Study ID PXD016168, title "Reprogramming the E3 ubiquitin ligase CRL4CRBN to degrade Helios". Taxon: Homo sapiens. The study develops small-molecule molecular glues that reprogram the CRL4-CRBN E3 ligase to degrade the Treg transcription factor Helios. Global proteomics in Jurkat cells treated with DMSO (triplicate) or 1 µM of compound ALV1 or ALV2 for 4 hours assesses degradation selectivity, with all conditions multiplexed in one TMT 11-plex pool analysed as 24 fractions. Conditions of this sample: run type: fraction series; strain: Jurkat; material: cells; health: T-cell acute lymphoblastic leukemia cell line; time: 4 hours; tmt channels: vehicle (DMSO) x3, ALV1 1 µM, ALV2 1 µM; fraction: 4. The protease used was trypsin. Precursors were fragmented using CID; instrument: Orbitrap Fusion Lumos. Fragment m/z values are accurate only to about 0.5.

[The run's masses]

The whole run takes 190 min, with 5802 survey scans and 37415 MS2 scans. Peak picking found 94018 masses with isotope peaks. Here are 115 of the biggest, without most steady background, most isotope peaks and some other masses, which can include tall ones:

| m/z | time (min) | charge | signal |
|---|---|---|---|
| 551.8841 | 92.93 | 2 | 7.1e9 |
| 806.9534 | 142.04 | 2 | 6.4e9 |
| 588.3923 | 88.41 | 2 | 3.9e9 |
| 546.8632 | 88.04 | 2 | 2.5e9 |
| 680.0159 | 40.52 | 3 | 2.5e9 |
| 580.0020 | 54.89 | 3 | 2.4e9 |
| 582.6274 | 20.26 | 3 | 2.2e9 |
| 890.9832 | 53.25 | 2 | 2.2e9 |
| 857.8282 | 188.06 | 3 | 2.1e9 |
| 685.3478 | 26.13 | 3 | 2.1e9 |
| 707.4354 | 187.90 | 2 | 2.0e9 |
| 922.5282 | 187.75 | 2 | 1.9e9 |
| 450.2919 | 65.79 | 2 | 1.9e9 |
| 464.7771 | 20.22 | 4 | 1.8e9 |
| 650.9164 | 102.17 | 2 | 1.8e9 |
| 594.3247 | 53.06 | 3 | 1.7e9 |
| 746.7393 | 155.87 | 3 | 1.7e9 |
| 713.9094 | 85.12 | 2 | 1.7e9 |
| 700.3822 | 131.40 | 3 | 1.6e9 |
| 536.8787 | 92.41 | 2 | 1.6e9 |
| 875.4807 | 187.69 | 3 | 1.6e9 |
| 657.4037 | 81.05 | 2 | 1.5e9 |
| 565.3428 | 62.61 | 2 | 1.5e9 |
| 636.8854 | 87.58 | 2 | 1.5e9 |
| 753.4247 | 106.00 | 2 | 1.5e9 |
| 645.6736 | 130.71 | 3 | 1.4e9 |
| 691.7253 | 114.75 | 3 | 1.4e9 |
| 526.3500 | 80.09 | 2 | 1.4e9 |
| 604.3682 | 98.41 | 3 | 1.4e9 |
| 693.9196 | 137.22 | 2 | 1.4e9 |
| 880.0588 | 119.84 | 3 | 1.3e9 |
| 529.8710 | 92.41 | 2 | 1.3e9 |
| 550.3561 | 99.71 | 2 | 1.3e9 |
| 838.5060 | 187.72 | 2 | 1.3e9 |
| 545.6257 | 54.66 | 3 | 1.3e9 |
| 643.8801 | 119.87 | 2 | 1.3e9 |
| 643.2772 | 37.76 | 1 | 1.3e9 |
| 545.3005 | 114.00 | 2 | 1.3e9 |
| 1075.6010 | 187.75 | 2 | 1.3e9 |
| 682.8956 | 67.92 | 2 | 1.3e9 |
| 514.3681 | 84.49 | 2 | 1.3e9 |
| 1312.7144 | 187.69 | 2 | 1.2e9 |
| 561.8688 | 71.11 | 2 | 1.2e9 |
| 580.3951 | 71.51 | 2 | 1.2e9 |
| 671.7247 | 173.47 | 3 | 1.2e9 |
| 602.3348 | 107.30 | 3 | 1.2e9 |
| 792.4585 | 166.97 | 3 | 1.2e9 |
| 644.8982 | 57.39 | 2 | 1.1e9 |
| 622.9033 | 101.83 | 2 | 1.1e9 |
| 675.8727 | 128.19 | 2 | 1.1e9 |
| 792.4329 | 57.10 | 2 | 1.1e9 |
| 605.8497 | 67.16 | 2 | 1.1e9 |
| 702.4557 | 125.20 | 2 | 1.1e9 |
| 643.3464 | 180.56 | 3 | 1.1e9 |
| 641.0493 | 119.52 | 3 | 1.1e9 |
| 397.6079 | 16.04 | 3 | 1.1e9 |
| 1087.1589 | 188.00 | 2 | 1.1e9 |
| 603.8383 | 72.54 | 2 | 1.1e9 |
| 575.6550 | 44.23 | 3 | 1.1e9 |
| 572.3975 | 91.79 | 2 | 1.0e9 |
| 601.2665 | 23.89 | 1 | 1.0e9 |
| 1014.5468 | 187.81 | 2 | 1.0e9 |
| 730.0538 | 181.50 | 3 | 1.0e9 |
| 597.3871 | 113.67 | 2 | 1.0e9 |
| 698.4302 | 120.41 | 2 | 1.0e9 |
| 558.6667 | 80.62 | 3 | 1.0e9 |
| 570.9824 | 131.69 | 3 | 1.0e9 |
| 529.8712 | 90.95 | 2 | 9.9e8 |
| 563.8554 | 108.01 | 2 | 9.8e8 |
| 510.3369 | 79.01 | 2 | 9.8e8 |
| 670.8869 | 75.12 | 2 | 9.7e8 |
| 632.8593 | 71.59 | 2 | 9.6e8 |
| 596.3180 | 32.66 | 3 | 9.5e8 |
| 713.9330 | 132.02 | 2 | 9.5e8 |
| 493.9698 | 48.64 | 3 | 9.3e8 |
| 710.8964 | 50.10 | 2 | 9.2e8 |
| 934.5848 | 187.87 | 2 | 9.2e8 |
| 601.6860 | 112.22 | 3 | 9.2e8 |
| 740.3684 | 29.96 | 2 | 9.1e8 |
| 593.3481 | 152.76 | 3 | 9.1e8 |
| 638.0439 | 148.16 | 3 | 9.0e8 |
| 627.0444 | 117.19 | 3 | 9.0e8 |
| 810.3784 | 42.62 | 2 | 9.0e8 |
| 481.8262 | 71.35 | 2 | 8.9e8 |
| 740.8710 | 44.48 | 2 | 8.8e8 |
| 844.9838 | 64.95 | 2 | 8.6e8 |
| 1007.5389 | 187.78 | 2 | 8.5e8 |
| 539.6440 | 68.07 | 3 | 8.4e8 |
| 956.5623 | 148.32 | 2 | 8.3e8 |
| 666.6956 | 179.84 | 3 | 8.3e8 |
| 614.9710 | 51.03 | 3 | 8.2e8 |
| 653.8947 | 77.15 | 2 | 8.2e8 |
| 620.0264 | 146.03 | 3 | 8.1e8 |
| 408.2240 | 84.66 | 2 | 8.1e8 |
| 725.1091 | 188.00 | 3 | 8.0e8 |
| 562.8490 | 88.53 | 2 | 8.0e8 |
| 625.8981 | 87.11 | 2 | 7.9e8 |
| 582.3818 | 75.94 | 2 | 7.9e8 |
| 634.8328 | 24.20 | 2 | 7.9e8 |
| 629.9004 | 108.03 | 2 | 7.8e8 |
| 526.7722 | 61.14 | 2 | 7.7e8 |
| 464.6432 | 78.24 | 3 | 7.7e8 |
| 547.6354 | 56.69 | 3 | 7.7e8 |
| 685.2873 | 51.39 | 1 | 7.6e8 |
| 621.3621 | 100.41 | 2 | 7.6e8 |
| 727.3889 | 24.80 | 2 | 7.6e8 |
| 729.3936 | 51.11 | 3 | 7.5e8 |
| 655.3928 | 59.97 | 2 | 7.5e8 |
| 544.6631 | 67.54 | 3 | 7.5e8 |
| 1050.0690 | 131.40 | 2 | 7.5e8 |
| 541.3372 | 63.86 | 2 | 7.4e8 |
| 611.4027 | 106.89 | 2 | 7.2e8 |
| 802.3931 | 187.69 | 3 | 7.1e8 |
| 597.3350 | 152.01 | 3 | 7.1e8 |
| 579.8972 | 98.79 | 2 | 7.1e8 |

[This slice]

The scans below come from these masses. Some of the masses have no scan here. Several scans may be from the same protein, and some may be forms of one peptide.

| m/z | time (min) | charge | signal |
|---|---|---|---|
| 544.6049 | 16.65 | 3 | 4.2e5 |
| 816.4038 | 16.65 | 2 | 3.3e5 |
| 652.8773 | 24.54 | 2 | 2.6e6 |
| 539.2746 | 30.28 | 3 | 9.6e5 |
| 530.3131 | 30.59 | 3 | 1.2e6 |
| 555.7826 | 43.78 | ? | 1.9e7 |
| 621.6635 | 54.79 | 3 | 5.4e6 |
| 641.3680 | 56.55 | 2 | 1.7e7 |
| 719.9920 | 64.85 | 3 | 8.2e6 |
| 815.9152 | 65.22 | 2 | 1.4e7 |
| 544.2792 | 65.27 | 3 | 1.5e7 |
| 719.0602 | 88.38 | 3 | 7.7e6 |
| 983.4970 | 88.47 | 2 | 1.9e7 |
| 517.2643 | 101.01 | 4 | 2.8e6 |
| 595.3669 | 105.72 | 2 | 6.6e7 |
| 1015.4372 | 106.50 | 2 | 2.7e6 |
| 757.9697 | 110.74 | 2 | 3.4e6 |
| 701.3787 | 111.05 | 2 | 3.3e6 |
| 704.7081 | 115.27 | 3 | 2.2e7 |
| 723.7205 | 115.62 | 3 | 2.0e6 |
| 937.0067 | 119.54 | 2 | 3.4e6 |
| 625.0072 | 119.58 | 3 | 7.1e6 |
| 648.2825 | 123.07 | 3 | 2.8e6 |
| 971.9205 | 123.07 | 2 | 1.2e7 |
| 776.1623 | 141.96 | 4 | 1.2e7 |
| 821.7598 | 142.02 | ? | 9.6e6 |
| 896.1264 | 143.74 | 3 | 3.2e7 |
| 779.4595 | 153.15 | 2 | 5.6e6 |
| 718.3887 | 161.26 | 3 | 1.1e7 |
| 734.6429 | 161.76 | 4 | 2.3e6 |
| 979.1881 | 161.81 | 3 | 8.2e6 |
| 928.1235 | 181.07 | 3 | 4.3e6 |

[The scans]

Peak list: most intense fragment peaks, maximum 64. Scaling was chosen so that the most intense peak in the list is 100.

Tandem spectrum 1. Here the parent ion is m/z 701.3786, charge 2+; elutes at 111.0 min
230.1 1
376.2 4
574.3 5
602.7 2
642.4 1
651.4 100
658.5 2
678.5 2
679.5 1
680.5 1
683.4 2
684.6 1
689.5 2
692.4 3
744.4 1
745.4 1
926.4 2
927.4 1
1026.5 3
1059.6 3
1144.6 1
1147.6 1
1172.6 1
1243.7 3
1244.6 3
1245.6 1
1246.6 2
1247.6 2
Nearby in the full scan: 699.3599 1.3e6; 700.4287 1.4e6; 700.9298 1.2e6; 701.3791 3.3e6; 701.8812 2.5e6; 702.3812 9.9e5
Assignments: no assignments
Sequence: unidentified

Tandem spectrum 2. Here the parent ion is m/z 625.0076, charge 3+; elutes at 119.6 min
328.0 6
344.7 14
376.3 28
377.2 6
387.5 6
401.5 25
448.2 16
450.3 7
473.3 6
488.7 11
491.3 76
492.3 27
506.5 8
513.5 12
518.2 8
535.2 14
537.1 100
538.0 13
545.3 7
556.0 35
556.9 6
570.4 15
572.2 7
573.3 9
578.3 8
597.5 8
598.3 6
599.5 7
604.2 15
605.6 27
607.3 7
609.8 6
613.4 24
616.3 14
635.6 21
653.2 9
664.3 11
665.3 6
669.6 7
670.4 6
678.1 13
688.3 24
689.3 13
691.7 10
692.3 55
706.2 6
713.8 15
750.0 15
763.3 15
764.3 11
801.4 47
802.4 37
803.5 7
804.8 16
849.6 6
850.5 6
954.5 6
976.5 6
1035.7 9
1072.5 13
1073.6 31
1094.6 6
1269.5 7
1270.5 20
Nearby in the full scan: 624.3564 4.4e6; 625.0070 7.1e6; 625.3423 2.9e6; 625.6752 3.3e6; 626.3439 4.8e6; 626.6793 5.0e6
Assignments:
y3 +C[+57.0215]IR: 448.2
y4 +S: 535.2
y5 +E: 664.3
y6 +V: 763.3
y8 2+ +LV: 488.7
y9 +P: 1072.5
y9 2+: 537.1
b5: 688.3
b5 2+: 344.7
b6 +I: 801.4
b8 2+ +PL: 506.5
b9 2+ +V: 556.0
b10 2+ +V: 605.6
b12 2+ +ES: 713.8
y4-NH3: 518.2
y5 isotope: 665.3
b5 isotope: 689.3
Sequence: [+229.1629]-DSGQAIPLVVESC[+57.0215]IR
P(correct): 99%
Source protein: SLIT-ROBO Rho GTPase-activating protein 3 (SRGAP3, O43295)

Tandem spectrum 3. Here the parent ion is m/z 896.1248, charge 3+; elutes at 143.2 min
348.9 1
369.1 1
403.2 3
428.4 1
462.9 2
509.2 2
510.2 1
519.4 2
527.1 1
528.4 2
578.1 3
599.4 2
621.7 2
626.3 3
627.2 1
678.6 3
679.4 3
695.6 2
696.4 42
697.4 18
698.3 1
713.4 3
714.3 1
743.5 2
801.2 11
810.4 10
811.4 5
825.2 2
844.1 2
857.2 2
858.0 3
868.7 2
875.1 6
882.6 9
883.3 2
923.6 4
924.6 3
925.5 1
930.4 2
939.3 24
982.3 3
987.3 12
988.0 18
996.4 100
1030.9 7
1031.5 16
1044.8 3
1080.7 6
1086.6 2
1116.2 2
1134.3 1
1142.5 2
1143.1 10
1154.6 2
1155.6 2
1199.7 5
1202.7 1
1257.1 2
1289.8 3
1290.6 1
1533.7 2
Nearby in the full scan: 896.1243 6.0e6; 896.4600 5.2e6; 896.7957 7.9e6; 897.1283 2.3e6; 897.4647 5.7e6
Assignments:
y3 +IDR: 403.2
y6 +PPV: 696.4
y7 +N: 810.4
y8 +L: 923.6
b8: 1154.6
b8 2+: 578.1
b11 2+ +SDE: 743.5
b12 2+ +D: 801.2
b13 2+ +Y: 882.6
b14 2+ +L: 939.3
b15 2+ +N: 996.4
b18 2+ +PPV: 1142.5
b15-NH3 2+: 988.0
y6 isotope: 697.4
y7 isotope: 811.4
b8 isotope: 1155.6
Sequence: [+229.1629]-VHNQFSLVSDEDYLNPPVIDR
P(correct): 99%
Source protein: Intermembrane lipid transfer protein VPS13C (VPS13C, Q709C8)

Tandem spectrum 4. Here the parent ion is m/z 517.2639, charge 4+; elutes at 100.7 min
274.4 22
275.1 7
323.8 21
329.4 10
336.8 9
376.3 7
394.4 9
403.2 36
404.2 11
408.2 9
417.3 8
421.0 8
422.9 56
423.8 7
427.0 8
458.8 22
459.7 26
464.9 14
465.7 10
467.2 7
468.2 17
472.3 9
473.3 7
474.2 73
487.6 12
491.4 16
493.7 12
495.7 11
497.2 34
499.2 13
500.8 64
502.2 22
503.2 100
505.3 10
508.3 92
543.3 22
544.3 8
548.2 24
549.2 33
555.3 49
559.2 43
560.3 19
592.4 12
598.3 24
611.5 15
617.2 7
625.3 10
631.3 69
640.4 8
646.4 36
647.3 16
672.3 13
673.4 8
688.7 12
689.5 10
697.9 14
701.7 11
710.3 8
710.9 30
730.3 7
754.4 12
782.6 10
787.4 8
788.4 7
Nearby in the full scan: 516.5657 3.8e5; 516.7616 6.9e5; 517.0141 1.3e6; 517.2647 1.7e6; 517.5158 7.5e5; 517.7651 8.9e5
Assignments: no assignments
Sequence: no confident match

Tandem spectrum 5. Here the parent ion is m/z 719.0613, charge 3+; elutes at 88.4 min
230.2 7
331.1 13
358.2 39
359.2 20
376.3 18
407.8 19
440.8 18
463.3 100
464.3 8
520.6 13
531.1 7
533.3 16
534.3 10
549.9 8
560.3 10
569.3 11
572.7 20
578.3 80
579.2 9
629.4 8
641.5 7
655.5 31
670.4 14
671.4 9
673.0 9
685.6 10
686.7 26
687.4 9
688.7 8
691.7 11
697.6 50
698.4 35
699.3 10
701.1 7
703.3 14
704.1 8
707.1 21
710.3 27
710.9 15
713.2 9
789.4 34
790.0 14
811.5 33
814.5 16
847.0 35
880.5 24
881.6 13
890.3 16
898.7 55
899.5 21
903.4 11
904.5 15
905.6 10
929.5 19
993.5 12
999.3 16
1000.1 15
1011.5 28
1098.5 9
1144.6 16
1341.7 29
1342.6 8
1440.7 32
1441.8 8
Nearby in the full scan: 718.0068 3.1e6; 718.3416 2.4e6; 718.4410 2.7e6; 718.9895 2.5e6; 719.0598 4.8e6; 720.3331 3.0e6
Assignments:
y1 +K[+229.1629]: 376.3
y2 +S: 463.3
y3 +D: 578.3
y5 +VH: 814.5
y5 2+: 407.8
y6 +D: 929.5
y8 +SQ: 1144.6
y8 2+: 572.7
y9 2+ +I: 629.4
y10 2+ +S: 673.0
y14 2+: 898.7
b3 +[+229.1629]-EPL: 569.3
b5 +EI: 811.5
b7 +SI: 1011.5
b8 +S: 1098.5
b8 2+: 549.9
b10 +QD: 1341.7
b11 +V: 1440.7
b12 2+ +H: 789.4
b13 2+ +D: 847.0
y3-H2O: 560.3
b6-H2O: 880.5
a4: 670.4
y1-H2O or y4 2+: 358.2
p-H2O 3+: 713.2
y2 isotope: 464.3
y3 isotope: 579.2
b6-H2O isotope: 881.6
b10 isotope: 1342.6
b11 isotope: 1441.8
Sequence: [+229.1629]-EPLEISISQDVHDSK[+229.1629]
P(correct): 99%
Source protein: Intermembrane lipid transfer protein VPS13C (VPS13C, Q709C8)

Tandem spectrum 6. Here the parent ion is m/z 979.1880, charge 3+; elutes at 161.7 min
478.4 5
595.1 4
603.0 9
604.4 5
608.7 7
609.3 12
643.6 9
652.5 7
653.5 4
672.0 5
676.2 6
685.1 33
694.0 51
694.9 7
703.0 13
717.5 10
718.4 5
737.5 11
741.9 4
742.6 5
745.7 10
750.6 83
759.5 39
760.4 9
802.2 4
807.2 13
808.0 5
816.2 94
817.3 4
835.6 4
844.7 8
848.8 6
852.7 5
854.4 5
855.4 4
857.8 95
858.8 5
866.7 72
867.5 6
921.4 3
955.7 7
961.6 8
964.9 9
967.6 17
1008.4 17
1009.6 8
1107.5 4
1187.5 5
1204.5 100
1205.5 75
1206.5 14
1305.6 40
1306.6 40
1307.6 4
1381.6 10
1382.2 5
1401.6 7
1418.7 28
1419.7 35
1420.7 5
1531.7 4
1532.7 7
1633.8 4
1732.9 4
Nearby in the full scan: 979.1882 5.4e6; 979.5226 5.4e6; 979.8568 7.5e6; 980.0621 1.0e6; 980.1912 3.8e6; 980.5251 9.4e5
Assignments:
y8: 921.4
y9 +S: 1008.4
y10 +V: 1107.5
y11 +P: 1204.5
y11 2+: 603.0
y12 +T: 1305.6
y13 +L: 1418.7
y14 +I: 1531.7
b4: 604.4
b5 +L: 717.5
b6 +H: 854.4
b7 2+ +T: 478.4
b9 2+ +FN: 608.7
b10 2+ +S: 652.5
b11 2+ +T: 703.0
b12 2+ +I: 759.5
b13 2+ +L: 816.2
b14 2+ +T: 866.7
b16 2+ +PV: 964.9
b24 2+: 1381.6
y6-NH3: 676.2
y11-NH3: 1187.5
b12-H2O 2+: 750.6
y7 or b13-H2O 2+: 807.2
b5 isotope: 718.4
y9 isotope: 1009.6
y11 isotope: 1205.5
y12 isotope: 1306.6
Sequence: [+229.1629]-SSTVLHTFNSTILTPVSNNNSGFLR
P(correct): 99%
Source protein: Lysine-specific demethylase 3A (KDM3A, Q9Y4C1)

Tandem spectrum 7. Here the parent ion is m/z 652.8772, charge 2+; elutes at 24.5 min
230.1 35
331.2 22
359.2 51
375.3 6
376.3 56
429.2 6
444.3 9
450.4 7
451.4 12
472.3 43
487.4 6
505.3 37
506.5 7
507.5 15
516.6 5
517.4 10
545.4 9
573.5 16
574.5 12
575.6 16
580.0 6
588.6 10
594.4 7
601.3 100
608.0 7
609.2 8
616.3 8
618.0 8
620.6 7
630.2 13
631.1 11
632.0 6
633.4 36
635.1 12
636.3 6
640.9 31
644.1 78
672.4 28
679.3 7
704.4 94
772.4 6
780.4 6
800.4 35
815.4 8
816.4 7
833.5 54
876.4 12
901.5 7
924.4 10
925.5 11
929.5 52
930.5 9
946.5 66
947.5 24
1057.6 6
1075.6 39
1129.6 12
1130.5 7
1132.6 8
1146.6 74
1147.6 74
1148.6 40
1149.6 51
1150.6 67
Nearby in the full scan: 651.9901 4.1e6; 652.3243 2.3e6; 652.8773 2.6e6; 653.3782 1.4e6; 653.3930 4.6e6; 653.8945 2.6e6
Assignments:
y1 +K[+229.1629]: 376.3
y2 +E: 505.3
y3 +Q: 633.4
y4 +A: 704.4
y5 +E: 833.5
y6 +L: 946.5
b1 +[+229.1629]-E: 359.2
b2 +L: 472.3
b3 +E: 601.3
b4 +A: 672.4
b5 +Q: 800.4
b6 +E: 929.5
y2-H2O: 487.4
y3-NH3: 616.3
y5-H2O: 815.4
a1: 331.2
a2: 444.3
a3: 573.5
a5: 772.4
a6: 901.5
p-H2O 2+: 644.1
y2 isotope: 506.5
b6 isotope: 930.5
y6 isotope: 947.5
Sequence: [+229.1629]-ELEAQEK[+229.1629]
P(correct): 70%
Also possible: [+229.1629]-EIEAQEK[+229.1629] (confidence 30%)
The sequence fits with Ile and with Leu.
Source protein: Pescadillo homolog (PES1, O00541) (or a close relative)

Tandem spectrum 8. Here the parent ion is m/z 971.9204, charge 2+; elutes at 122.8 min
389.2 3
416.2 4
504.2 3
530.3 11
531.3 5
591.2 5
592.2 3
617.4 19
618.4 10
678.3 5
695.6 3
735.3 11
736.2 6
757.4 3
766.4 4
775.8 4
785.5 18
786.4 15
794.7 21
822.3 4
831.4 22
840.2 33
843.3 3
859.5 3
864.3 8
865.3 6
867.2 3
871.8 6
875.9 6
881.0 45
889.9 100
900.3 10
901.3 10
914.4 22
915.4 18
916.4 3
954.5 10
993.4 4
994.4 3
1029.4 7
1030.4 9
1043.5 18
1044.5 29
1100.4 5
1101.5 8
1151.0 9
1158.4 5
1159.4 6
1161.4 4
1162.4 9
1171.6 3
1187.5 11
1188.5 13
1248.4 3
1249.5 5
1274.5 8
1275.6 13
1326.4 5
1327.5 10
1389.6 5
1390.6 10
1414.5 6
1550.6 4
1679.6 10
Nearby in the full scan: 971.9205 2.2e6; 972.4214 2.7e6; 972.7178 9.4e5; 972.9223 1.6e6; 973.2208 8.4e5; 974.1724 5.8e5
Assignments:
y7: 843.3
y8 +G: 900.3
y9 +E: 1029.4
y10 +E: 1158.4
y12 +PA: 1326.4
b1 +[+229.1629]-W: 416.2
b2 +N: 530.3
b3 +S: 617.4
b5 +PA: 785.5
b6 +E: 914.4
b7 +E: 1043.5
b8 +G: 1100.4
b9 +S: 1187.5
b10 +S: 1274.5
b11 +D: 1389.6
a5: 757.4
b2 isotope: 531.3
b3 isotope: 618.4
Sequence: [+229.1629]-WNSPAEEGSSDC[+57.0215]EVF
P(correct): 99%
Source protein: Heat shock 70 kDa protein 4 (HSPA4, P34932)

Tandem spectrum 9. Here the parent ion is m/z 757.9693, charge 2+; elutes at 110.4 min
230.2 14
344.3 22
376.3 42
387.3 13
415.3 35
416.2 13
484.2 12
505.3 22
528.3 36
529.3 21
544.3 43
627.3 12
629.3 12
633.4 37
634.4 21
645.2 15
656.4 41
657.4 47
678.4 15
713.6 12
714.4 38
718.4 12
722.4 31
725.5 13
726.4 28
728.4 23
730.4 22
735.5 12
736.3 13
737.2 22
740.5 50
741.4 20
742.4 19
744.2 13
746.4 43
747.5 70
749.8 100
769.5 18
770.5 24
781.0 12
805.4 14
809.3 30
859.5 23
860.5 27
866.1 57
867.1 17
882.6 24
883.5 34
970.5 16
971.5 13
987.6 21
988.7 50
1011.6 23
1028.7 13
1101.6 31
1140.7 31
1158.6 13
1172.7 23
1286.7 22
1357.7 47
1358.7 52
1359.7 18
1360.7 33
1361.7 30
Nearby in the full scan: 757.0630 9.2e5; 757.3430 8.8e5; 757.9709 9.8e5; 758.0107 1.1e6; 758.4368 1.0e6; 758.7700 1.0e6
Assignments:
y1 +K[+229.1629]: 376.3
y2 +E: 505.3
y3 +Q: 633.4
y4 +L: 746.4
y5 +L: 859.5
y6 +Q: 987.6
b1 +[+229.1629]-N: 344.3
b2 +A: 415.3
b3 +I: 528.3
b4 +Q: 656.4
b5 +L: 769.5
b6 +L: 882.6
a2: 387.3
p-NH3 2+: 749.8
b2 isotope: 416.2
Sequence: [+229.1629]-NAIQLLQEK[+229.1629]
P(correct): 99%
Source protein: CST complex subunit STN1 (STN1, Q9H668)

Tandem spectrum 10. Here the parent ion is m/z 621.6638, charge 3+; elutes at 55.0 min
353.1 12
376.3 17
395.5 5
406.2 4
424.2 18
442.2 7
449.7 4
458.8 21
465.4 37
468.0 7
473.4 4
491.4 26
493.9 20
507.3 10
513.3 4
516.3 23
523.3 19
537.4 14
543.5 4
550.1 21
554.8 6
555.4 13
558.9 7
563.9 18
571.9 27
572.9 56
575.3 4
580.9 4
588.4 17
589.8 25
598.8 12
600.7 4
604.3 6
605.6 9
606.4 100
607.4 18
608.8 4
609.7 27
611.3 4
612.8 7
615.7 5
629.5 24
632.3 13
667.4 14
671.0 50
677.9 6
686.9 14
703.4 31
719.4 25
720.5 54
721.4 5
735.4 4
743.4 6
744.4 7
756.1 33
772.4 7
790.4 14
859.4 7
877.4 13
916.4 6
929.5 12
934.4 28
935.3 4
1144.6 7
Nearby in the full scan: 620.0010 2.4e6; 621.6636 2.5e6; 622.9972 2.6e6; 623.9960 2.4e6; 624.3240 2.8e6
Assignments:
y1 +K[+229.1629]: 376.3
y2 +D: 491.4
y3 +D: 606.4
y4 +L: 719.4
y6 +PL: 929.5
y6 2+: 465.4
y7 2+ +G: 493.9
y8 2+ +S: 537.4
y9 2+ +S: 580.9
b4: 632.3
b5 +A: 703.4
b6 +S: 790.4
b7 +S: 877.4
b8 +G: 934.4
b9 2+ +P: 516.3
b10 +L: 1144.6
b10 2+: 572.9
b11 2+ +L: 629.5
b12 2+ +D: 686.9
b13 2+ +D: 744.4
y2-H2O: 473.4
y3-H2O: 588.4
y9-H2O 2+: 571.9
b6-H2O: 772.4
b7-H2O: 859.4
b8-H2O: 916.4
b8-H2O 2+: 458.8
b9-H2O 2+: 507.3
b10-H2O 2+: 563.9
b12-H2O 2+: 677.9
b13-H2O 2+: 735.4
a4: 604.3
y3 isotope: 607.4
b8 isotope: 935.3
Sequence: [+229.1629]-ADSEASSGPLLDDK[+229.1629]
P(correct): 99%
Source protein: SLIT-ROBO Rho GTPase-activating protein 3 (SRGAP3, O43295)

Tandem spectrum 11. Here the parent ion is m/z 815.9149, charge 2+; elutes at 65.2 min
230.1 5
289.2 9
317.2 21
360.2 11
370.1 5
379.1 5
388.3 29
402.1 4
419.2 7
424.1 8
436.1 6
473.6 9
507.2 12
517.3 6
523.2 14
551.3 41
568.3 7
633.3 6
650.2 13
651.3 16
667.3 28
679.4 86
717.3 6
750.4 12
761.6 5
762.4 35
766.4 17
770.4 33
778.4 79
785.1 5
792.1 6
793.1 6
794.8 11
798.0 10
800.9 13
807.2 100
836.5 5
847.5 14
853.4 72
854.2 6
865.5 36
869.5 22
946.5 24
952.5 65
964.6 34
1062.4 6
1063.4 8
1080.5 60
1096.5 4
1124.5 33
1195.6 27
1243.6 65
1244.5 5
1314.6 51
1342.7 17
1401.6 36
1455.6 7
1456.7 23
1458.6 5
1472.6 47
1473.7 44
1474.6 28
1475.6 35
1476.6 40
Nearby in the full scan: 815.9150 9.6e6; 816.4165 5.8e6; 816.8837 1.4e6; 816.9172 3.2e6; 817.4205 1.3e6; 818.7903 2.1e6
Assignments:
y3 +FNR: 436.1
y4 +A: 507.2
y5 +C[+57.0215]: 667.3
y6 +V: 766.4
y7 +S: 853.4
y8 +V: 952.5
y9 +Q: 1080.5
y10 +Y: 1243.6
y11 +A: 1314.6
b1 +[+229.1629]-S: 317.2
b2 +A: 388.3
b3 +Y: 551.3
b4 +Q: 679.4
b5 +V: 778.4
b6 +S: 865.5
b7 +V: 964.6
b8 +C[+57.0215]: 1124.5
b9 +A: 1195.6
b10 +F: 1342.7
b11 +N: 1456.7
y3-NH3: 419.2
y5-NH3: 650.2
y7-NH3: 836.5
y9-H2O: 1062.4
y9-NH3: 1063.4
b2-H2O: 370.1
b5-NH3: 761.6
b6-H2O: 847.5
b7-H2O: 946.5
a2: 360.2
a3: 523.2
a4: 651.3
a5: 750.4
a8: 1096.5
y2 or a1: 289.2
p-H2O 2+: 807.2
y7 isotope: 854.2
y10 isotope: 1244.5
Sequence: [+229.1629]-SAYQVSVC[+57.0215]AFNR
P(correct): 99%
Source protein: Heat shock 70 kDa protein 4 (HSPA4, P34932)

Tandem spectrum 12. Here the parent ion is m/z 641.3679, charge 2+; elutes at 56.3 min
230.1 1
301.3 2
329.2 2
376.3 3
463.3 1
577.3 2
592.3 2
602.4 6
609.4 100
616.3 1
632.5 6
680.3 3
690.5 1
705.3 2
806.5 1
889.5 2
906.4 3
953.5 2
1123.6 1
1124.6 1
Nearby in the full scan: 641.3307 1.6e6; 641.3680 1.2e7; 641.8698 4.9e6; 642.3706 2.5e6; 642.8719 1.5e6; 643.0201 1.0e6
Assignments:
y1 +K[+229.1629]: 376.3
y3 +PE: 602.4
b1 +[+229.1629]-V: 329.2
b4 +M[+15.9949]GF: 680.3
b6 +PE: 906.4
p-H2O 2+: 632.5
Sequence: [+229.1629]-VM[+15.9949]GFPEK[+229.1629]
P(correct): 90%
Source protein: Intermembrane lipid transfer protein VPS13C (VPS13C, Q709C8)

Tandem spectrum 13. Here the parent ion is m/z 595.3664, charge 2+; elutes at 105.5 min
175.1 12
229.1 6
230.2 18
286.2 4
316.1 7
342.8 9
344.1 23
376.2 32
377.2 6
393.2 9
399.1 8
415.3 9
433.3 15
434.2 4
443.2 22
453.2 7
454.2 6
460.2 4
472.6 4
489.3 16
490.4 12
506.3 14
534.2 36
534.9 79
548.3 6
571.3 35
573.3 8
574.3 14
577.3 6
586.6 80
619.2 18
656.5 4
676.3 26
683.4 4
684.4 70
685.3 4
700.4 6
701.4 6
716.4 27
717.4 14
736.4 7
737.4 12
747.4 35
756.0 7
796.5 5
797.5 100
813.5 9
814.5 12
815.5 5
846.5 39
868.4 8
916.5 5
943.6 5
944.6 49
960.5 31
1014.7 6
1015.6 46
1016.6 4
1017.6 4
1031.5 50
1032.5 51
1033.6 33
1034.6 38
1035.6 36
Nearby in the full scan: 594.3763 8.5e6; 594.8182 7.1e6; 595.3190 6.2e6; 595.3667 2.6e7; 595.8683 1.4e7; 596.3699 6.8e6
Assignments:
y1 +R: 175.1
y3 +FA: 393.2
y4 +L: 506.3
y6 +QL: 747.4
y7 +V: 846.5
b1 +[+229.1629]-N: 344.1
b2 +V: 443.2
b3 +Q: 571.3
b4 +L: 684.4
b5 +L: 797.5
b6 +F: 944.6
b7 +A: 1015.6
y2-NH3: 229.1
y3-NH3: 376.2
y4-NH3: 489.3
a1: 316.1
a2: 415.3
a6: 916.5
p-H2O 2+: 586.6
y3-NH3 isotope: 377.2
b4 isotope: 685.3
b7 isotope: 1016.6
Sequence: [+229.1629]-NVQLLFAR
P(correct): 99%
Source protein: Intermembrane lipid transfer protein VPS13C (VPS13C, Q709C8)

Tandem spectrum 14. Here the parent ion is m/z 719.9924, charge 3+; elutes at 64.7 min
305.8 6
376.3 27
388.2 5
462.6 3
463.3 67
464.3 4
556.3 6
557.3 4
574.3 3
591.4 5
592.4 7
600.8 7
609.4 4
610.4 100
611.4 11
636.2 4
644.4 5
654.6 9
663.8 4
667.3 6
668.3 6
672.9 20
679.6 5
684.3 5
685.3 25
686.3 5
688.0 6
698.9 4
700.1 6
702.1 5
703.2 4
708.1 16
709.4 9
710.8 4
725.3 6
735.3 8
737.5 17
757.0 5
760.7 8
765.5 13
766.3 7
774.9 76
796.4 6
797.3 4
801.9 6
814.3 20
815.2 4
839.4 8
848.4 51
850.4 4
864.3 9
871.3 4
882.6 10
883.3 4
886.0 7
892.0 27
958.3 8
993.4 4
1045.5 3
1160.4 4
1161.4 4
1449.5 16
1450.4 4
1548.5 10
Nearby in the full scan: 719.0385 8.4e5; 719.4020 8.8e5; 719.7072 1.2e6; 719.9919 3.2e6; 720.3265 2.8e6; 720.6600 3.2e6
Assignments:
y1 +K[+229.1629]: 376.3
y2 +S: 463.3
y3 +F: 610.4
y3 2+: 305.8
y4 +V: 709.4
y8 2+: 600.8
y9 2+ +S: 644.4
y10 2+ +G: 672.9
y11 2+ +E: 737.5
y12 2+ +E: 801.9
y14 2+ +PA: 886.0
b3 +WNS: 388.2
b5 +PA: 556.3
b6 +E: 685.3
b7 +E: 814.3
b8 +G: 871.3
b9 +S: 958.3
b10 +S: 1045.5
b11 +D: 1160.4
b13 +C[+57.0215]E: 1449.5
b13 2+: 725.3
b14 +V: 1548.5
b14 2+: 774.9
b15 2+ +F: 848.4
b16 2+ +S: 892.0
y10-H2O 2+: 663.8
b6-H2O: 667.3
b7-H2O: 796.4
b15-H2O 2+: 839.4
y2 isotope: 464.3
y3 isotope: 611.4
b6 isotope: 686.3
b7 isotope: 815.2
b13 isotope: 1450.4
Sequence: WNSPAEEGSSDC[+57.0215]EVFSK[+229.1629]
P(correct): 99%
Source protein: Heat shock 70 kDa protein 4 (HSPA4, P34932)

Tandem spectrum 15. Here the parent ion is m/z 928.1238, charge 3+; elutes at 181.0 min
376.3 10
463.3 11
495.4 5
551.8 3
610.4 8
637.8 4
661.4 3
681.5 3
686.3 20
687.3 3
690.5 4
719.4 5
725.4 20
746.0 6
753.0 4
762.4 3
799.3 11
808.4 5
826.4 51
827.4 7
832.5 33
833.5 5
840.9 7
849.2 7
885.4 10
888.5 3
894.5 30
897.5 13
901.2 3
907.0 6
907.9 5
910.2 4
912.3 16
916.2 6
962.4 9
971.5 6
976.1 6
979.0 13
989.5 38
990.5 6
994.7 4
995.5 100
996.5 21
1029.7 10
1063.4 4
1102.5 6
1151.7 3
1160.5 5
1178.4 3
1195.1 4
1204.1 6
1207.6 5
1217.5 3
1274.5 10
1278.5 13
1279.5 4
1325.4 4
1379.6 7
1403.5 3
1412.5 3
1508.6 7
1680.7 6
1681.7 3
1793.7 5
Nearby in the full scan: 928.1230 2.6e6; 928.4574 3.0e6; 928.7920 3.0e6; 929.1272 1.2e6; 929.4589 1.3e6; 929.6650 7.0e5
Assignments:
y1 +K[+229.1629]: 376.3
y2 +S: 463.3
y3 +M[+15.9949]: 610.4
y4 +D: 725.4
y5 +T: 826.4
y6 +Y: 989.5
y6 2+: 495.4
y7 +L: 1102.5
y7 2+: 551.8
y8 +D: 1217.5
y9 +G: 1274.5
y9 2+: 637.8
y10 +E: 1403.5
y11 2+ +T: 753.0
y14 2+ +PDA: 894.5
y15 2+ +Y: 976.1
b4: 719.4
b5 +L: 832.5
b6 +Y: 995.5
b8 +PD: 1207.6
b9 +A: 1278.5
b10 +T: 1379.6
b10 2+: 690.5
b11 +E: 1508.6
b13 +GD: 1680.7
b13 2+: 840.9
b14 +L: 1793.7
b14 2+: 897.5
b15 2+ +Y: 979.0
b16 2+ +T: 1029.7
b18 2+ +DM[+15.9949]: 1160.5
y5-H2O: 808.4
y6-H2O: 971.5
y14-H2O 2+: 885.4
b10-H2O 2+: 681.5
b11-H2O 2+: 746.0
b14-H2O 2+: 888.5
b18-H2O 2+: 1151.7
y5 isotope: 827.4
b5 isotope: 833.5
y6 isotope: 990.5
b6 isotope: 996.5
b9 isotope: 1279.5
b13 isotope: 1681.7
Sequence: [+229.1629]-FNLDLYPDATEGDLYTDM[+15.9949]SK[+229.1629]
P(correct): 99%
Source protein: Intermembrane lipid transfer protein VPS13C (VPS13C, Q709C8)

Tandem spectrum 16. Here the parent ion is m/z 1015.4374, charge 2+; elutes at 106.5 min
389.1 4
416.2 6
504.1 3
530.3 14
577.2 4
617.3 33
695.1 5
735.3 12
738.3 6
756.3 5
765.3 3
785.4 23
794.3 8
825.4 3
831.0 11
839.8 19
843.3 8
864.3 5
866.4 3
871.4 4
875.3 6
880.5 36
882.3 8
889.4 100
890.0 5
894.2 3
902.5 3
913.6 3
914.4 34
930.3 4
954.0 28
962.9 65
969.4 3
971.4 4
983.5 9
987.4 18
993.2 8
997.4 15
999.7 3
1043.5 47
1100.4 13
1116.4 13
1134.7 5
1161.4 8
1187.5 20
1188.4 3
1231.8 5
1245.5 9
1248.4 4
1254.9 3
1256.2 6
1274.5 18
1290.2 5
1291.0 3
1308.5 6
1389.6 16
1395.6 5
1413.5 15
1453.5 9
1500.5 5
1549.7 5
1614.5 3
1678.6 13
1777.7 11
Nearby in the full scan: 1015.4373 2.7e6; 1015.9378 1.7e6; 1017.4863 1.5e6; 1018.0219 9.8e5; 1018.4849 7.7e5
Against scan 8, this peptide measures about 87.03 Da heavier. Shared peaks include that scan's b3, b5, b6, b7, b8, b9, b10 and b11. Shifted by that mass: that scan's y7 to 930.3 (y8 here), y8 to 987.4 (y9 here), y9 to 1116.4 (y10 here), y10 to 1245.5 (y11 here), y12 to 1413.5 (y13 here).
Assignments:
y6: 756.3
y7 +S: 843.3
y8 +S: 930.3
y9 +G: 987.4
y10 +E: 1116.4
y11 +E: 1245.5
y13 +PA: 1413.5
y14 +S: 1500.5
y15 +N: 1614.5
b1 +[+229.1629]-W: 416.2
b2 +N: 530.3
b3 +S: 617.3
b5 +PA: 785.4
b6 +E: 914.4
b7 +E: 1043.5
b8 +G: 1100.4
b9 +S: 1187.5
b10 +S: 1274.5
b11 +D: 1389.6
b12 +C[+57.0215]: 1549.7
b13 +E: 1678.6
b14 +V: 1777.7
y6-H2O: 738.3
y7-H2O: 825.4
y9-H2O: 969.4
y13-H2O: 1395.6
b9 isotope: 1188.4
Sequence: [+229.1629]-WNSPAEEGSSDC[+57.0215]EVFS
P(correct): 99%
Source protein: Heat shock 70 kDa protein 4 (HSPA4, P34932)

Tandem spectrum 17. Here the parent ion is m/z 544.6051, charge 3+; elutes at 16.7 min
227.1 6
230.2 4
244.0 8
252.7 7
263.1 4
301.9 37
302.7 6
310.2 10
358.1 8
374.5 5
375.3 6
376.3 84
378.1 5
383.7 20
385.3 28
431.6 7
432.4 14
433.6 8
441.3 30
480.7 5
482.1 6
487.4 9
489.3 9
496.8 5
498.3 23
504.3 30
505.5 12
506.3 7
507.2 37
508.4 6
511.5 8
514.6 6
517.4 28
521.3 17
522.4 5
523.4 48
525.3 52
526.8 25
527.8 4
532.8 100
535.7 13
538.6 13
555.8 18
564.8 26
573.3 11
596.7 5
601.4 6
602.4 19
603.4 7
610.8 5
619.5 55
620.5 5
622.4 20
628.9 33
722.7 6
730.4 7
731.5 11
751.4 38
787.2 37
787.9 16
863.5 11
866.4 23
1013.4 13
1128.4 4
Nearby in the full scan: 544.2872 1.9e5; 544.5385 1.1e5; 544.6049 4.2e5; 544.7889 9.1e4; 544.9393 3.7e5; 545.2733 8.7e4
Assignments:
y1 +K[+229.1629]: 376.3
y2 +Q: 504.3
y2 2+: 252.7
y3 +D: 619.5
y3 2+: 310.2
y4 2+ +M[+15.9949]: 383.7
y5 2+ +D: 441.3
b2 +[+229.1629]-QY: 521.3
b3 +T: 622.4
b4 +E: 751.4
b5 +D: 866.4
b6 +M[+15.9949]: 1013.4
b6 2+: 507.2
b7 +D: 1128.4
b7 2+: 564.8
b8 2+ +Q: 628.9
y3-H2O: 601.4
y3-NH3: 602.4
y5-H2O: 863.5
y5-H2O 2+: 432.4
y6-H2O 2+: 496.8
b6-H2O 2+: 498.3
b7-H2O 2+: 555.8
p-H2O 3+: 538.6
y2 isotope: 505.5
b2 isotope: 522.4
y3-NH3 isotope: 603.4
y3 isotope: 620.5
Sequence: [+229.1629]-QYTEDM[+15.9949]DQK[+229.1629]
P(correct): 99%
Source protein: GATOR2 complex protein MIOS (MIOS, Q9NXC5)

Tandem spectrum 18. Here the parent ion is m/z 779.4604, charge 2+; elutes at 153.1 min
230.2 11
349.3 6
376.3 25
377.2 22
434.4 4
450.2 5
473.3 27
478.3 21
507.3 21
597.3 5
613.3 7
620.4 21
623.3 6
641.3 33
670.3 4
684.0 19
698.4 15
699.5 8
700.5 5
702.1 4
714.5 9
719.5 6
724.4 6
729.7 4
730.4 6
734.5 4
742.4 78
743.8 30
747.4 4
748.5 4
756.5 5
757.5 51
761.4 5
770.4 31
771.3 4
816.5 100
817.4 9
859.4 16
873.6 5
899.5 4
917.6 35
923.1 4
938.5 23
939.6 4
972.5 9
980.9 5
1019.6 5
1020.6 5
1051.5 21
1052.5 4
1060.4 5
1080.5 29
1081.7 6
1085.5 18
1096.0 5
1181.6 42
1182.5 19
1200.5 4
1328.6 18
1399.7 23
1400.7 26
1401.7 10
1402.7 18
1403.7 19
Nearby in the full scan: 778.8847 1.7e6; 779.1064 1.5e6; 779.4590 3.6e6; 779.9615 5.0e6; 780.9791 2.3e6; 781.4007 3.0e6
Assignments:
y1 +K[+229.1629]: 376.3
y2 +M: 507.3
y3 +L: 620.4
y4 +V: 719.5
y5 +P: 816.5
y6 +T: 917.6
y7 +Y: 1080.5
y8 +T: 1181.6
b1 +[+229.1629]-F: 377.2
b2 +T: 478.3
b3 +Y: 641.3
b4 +T: 742.4
b6 +PV: 938.5
b7 +L: 1051.5
y6-H2O: 899.5
b3-H2O: 623.3
b4-H2O: 724.4
a1: 349.3
a2: 450.2
a3: 613.3
p-H2O 2+: 770.4
y5 isotope: 817.4
b6 isotope: 939.6
b7 isotope: 1052.5
y7 isotope: 1081.7
y8 isotope: 1182.5
Sequence: [+229.1629]-FTYTPVLMK[+229.1629]
P(correct): 99%
Source protein: Nuclear factor of activated T-cells, cytoplasmic 3 (NFATC3, Q12968)

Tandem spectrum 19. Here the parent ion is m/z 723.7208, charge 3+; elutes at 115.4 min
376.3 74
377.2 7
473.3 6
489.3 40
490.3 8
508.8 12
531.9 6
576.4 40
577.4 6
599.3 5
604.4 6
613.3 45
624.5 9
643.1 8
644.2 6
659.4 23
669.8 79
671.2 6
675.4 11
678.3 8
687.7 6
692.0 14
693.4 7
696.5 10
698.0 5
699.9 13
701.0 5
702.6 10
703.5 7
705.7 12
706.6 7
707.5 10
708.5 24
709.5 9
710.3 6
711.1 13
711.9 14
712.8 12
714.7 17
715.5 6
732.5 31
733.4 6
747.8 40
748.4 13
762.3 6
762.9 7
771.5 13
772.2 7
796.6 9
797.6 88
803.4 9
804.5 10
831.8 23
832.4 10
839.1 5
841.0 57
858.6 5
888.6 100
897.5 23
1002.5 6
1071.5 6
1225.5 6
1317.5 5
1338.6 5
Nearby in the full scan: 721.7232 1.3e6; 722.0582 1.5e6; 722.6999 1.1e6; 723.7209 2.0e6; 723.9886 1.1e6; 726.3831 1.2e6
Assignments:
y1 +K[+229.1629]: 376.3
y2 +I: 489.3
y3 +S: 576.4
y4 +V: 675.4
y5 +G: 732.5
b7 2+: 531.9
b8 +Y: 1225.5
b8 2+: 613.3
b9 +L: 1338.6
b9 2+: 669.8
b11 2+ +VG: 747.8
b12 2+ +V: 797.6
b13 2+ +S: 841.0
b14 2+ +I: 897.5
y5-NH3: 715.5
b8-H2O 2+: 604.4
b14-H2O 2+: 888.6
y1 isotope: 377.2
y2 isotope: 490.3
y3 isotope: 577.4
y5 isotope: 733.4
Sequence: [+229.1629]-C[+57.0215]PANNM[+15.9949]EYLVGVSIK[+229.1629]
P(correct): 99%
Source protein: Intermembrane lipid transfer protein VPS13C (VPS13C, Q709C8)

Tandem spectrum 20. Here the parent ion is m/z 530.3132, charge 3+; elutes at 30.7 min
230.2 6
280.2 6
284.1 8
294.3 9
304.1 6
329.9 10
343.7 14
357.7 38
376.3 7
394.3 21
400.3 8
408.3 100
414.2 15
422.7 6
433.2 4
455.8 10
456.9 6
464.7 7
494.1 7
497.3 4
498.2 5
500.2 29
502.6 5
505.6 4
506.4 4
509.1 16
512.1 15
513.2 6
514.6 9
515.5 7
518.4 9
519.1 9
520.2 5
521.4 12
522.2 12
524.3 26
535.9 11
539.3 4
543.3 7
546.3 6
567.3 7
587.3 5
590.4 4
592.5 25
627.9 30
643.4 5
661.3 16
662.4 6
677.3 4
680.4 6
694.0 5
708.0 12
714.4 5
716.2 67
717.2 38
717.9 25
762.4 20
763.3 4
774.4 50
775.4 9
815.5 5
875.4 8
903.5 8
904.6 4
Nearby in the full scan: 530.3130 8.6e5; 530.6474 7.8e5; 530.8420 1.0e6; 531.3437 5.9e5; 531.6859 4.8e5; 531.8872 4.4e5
Assignments:
y4: 519.1
y5 +A: 590.4
y6 +S: 677.3
y7 +P: 774.4
y8 +E: 903.5
b1 +[+229.1629]-K[+229.1629]: 587.3
b1 2+: 294.3
b2 2+ +V: 343.7
b3 +E: 815.5
b3 2+: 408.3
b5 2+ +PS: 500.2
b6 2+ +A: 535.9
b7 2+ +L: 592.5
b8 2+ +A: 627.9
b9 2+ +C[+57.0215]: 708.0
p-H2O 3+: 524.3
y7 isotope: 775.4
y8 isotope: 904.6
Sequence: [+229.1629]-K[+229.1629]VEPSALAC[+57.0215]R
P(correct): 99%
Source protein: Lysine-specific demethylase 3A (KDM3A, Q9Y4C1)

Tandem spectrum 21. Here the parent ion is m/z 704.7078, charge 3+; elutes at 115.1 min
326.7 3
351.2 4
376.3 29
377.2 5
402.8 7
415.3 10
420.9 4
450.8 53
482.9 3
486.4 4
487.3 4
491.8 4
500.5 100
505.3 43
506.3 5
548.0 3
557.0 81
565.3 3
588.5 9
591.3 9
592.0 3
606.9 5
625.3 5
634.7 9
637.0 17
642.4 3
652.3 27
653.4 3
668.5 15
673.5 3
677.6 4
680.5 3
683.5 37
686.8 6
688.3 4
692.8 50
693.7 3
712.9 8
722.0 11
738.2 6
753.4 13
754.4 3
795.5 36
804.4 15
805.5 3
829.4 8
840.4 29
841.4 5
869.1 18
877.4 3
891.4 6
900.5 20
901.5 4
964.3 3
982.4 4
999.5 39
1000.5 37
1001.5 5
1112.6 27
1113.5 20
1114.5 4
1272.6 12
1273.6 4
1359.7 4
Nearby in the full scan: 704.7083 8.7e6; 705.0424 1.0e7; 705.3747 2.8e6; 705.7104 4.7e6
Assignments:
y1 +K[+229.1629]: 376.3
y2 +E: 505.3
y3 +M[+15.9949]: 652.3
y3 2+: 326.7
y4 +T: 753.4
y5 +S: 840.4
y5 2+: 420.9
y6 +C[+57.0215]: 1000.5
y8 2+ +VL: 606.9
y9 2+ +A: 642.4
y13 2+: 891.4
b3 +[+229.1629]-TEQ: 588.5
b5 +LQ: 829.4
b5 2+: 415.3
b6 +A: 900.5
b6 2+: 450.8
b7 +V: 999.5
b7 2+: 500.5
b8 +L: 1112.6
b8 2+: 557.0
b9 +C[+57.0215]: 1272.6
b9 2+: 637.0
b10 +S: 1359.7
b10 2+: 680.5
b12 2+ +TM[+15.9949]: 804.4
b13 2+ +E: 869.1
y6-H2O: 982.4
b4-H2O: 683.5
b11-H2O 2+: 722.0
b12-H2O 2+: 795.5
y2 isotope: 506.3
y3 isotope: 653.4
y4 isotope: 754.4
y5 isotope: 841.4
b6 isotope: 901.5
y6 isotope: 1001.5
b9 isotope: 1273.6
Sequence: [+229.1629]-TEQLQAVLC[+57.0215]STM[+15.9949]EK[+229.1629]
P(correct): 99%
Source protein: WD repeat-containing protein 18 (WDR18, Q9BV38)

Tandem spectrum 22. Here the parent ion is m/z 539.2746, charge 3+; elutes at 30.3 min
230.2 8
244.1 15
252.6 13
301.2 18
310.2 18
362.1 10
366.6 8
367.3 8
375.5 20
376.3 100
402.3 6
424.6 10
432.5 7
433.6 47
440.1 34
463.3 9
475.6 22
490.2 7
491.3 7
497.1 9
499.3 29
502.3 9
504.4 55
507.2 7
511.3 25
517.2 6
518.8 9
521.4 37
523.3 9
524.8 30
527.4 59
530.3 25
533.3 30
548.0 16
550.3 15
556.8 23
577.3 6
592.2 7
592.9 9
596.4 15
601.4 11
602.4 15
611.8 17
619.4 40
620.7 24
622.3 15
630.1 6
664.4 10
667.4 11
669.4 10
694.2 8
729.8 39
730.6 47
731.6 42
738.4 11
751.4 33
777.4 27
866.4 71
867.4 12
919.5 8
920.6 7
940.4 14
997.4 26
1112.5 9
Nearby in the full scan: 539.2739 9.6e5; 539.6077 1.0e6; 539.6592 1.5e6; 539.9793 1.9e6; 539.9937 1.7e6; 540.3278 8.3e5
Relative to scan 17, this peptide measures about 15.99 Da lighter. Shared peaks include that scan's b2, b3, b4, b5, y1, y2, y3 and y3 2+. Shifted by that mass, divided by the ion's charge: scan 17's b6 to 997.4, b6 2+ to 499.3, b7 to 1112.5, b7 2+ to 556.8.
Assignments:
y1 +K[+229.1629]: 376.3
y2 +Q: 504.4
y3 +D: 619.4
y3 2+: 310.2
y8 2+: 630.1
b2 +[+229.1629]-QY: 521.4
b3 +T: 622.3
b4 +E: 751.4
b5 +D: 866.4
b6 +M: 997.4
b6 2+: 499.3
b7 +D: 1112.5
b7 2+: 556.8
y3-H2O: 601.4
y3-NH3: 602.4
b6-H2O 2+: 490.2
b8-H2O 2+: 611.8
y5 2+ or b5 2+: 433.6
p-H2O 3+: 533.3
b5 isotope: 867.4
Sequence: [+229.1629]-QYTEDMDQK[+229.1629]
P(correct): 99%
Source protein: GATOR2 complex protein MIOS (MIOS, Q9NXC5)

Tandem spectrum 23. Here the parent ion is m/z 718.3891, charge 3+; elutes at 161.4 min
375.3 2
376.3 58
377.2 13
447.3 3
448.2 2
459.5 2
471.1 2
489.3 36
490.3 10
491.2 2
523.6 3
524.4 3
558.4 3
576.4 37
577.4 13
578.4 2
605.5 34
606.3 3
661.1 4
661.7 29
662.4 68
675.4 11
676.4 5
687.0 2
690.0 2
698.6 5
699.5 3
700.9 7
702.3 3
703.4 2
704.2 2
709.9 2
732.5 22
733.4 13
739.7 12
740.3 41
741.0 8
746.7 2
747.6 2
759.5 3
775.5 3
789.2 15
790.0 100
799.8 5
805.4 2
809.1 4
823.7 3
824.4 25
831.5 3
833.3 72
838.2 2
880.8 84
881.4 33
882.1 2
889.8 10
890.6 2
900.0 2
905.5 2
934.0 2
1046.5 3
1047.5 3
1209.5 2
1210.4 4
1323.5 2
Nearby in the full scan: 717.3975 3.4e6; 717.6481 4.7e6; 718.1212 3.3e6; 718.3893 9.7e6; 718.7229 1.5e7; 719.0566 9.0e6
Against scan 19, the neutral mass is about 16.00 Da lighter. Shared peaks include that scan's y1, y2, y3, y4 and y5. Shifted by that mass, divided by the ion's charge: scan 19's b7 2+ to 523.6, b8 to 1209.5, b8 2+ to 605.5, b9 2+ to 661.7, b13 2+ to 833.3.
Assignments:
y1 +K[+229.1629]: 376.3
y2 +I: 489.3
y3 +S: 576.4
y4 +V: 675.4
y5 +G: 732.5
y6 +V: 831.5
b7: 1046.5
b7 2+: 523.6
b8 +Y: 1209.5
b8 2+: 605.5
b9 2+ +L: 661.7
b11 2+ +VG: 740.3
b13 2+ +VS: 833.3
b14 2+ +I: 889.8
b10-H2O 2+: 702.3
b12 2+ or y12-H2O 2+: 789.2
y1 isotope: 377.2
y2 isotope: 490.3
y3 isotope: 577.4
y4 isotope: 676.4
y5 isotope: 733.4
Sequence: [+229.1629]-C[+57.0215]PANNMEYLVGVSIK[+229.1629]
P(correct): 99%
Source protein: Intermembrane lipid transfer protein VPS13C (VPS13C, Q709C8)

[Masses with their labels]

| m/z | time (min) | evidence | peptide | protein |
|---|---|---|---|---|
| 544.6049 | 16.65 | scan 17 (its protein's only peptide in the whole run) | [+229.1629]-QYTEDM[+15.9949]DQK[+229.1629] | MIOS (rests on one peptide) |
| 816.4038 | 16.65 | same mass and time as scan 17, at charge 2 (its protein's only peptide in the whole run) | [+229.1629]-QYTEDM[+15.9949]DQK[+229.1629] | MIOS (rests on one peptide) |
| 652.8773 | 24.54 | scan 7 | [+229.1629]-ELEAQEK[+229.1629] (I or L uncertain) | PES1 (or a close relative) |
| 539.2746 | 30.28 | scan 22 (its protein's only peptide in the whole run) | [+229.1629]-QYTEDMDQK[+229.1629] | MIOS (rests on one peptide) |
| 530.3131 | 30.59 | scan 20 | [+229.1629]-K[+229.1629]VEPSALAC[+57.0215]R | KDM3A |
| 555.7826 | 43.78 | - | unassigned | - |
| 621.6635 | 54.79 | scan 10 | [+229.1629]-ADSEASSGPLLDDK[+229.1629] | SRGAP3 |
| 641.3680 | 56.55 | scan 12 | [+229.1629]-VM[+15.9949]GFPEK[+229.1629] | VPS13C |
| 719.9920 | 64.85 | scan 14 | WNSPAEEGSSDC[+57.0215]EVFSK[+229.1629] | HSPA4 |
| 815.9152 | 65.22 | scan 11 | [+229.1629]-SAYQVSVC[+57.0215]AFNR | HSPA4 |
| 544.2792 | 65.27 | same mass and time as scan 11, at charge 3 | [+229.1629]-SAYQVSVC[+57.0215]AFNR | HSPA4 |
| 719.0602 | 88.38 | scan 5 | [+229.1629]-EPLEISISQDVHDSK[+229.1629] | VPS13C |
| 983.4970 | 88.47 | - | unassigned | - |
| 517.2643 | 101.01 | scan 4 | unassigned | - |
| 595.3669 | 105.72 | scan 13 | [+229.1629]-NVQLLFAR | VPS13C |
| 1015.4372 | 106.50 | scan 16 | [+229.1629]-WNSPAEEGSSDC[+57.0215]EVFS | HSPA4 |
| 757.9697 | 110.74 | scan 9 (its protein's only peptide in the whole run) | [+229.1629]-NAIQLLQEK[+229.1629] | STN1 (rests on one peptide) |
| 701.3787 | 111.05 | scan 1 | unassigned | - |
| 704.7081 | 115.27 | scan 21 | [+229.1629]-TEQLQAVLC[+57.0215]STM[+15.9949]EK[+229.1629] | WDR18 |
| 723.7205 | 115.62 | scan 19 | [+229.1629]-C[+57.0215]PANNM[+15.9949]EYLVGVSIK[+229.1629] | VPS13C |
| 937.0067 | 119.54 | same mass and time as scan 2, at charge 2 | [+229.1629]-DSGQAIPLVVESC[+57.0215]IR | SRGAP3 |
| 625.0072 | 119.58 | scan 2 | [+229.1629]-DSGQAIPLVVESC[+57.0215]IR | SRGAP3 |
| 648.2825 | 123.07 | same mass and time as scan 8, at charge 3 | [+229.1629]-WNSPAEEGSSDC[+57.0215]EVF | HSPA4 |
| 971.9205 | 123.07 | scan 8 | [+229.1629]-WNSPAEEGSSDC[+57.0215]EVF | HSPA4 |
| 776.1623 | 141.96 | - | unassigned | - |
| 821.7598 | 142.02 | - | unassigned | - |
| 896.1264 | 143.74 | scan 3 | [+229.1629]-VHNQFSLVSDEDYLNPPVIDR | VPS13C |
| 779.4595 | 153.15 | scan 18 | [+229.1629]-FTYTPVLMK[+229.1629] | NFATC3 |
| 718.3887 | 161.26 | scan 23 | [+229.1629]-C[+57.0215]PANNMEYLVGVSIK[+229.1629] | VPS13C |
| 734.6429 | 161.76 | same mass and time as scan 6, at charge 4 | [+229.1629]-SSTVLHTFNSTILTPVSNNNSGFLR | KDM3A |
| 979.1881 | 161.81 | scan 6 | [+229.1629]-SSTVLHTFNSTILTPVSNNNSGFLR | KDM3A |
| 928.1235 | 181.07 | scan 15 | [+229.1629]-FNLDLYPDATEGDLYTDM[+15.9949]SK[+229.1629] | VPS13C |

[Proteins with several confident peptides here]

- Scans 2 and 10: 2 peptides of SLIT-ROBO Rho GTPase-activating protein 3 (SRGAP3, O43295). These scans cover residues 514-528 and 815-828 of its 1099 residues.
- Scans 3, 5, 12, 13, 15, 19 and 23: 6 peptides of Intermembrane lipid transfer protein VPS13C (VPS13C, Q709C8). These scans cover residues 755-762, 1157-1176, 1271-1291, 1393-1407, 2444-2450 and 2842-2856 of its 3753 residues.
- Scans 6 and 20: 2 peptides of Lysine-specific demethylase 3A (KDM3A, Q9Y4C1). These scans cover residues 471-480 and 862-886 of its 1321 residues.
- Scans 8, 11, 14 and 16: 4 peptides of Heat shock 70 kDa protein 4 (HSPA4, P34932). These scans cover residues 206-217 and 406-422 of its 840 residues.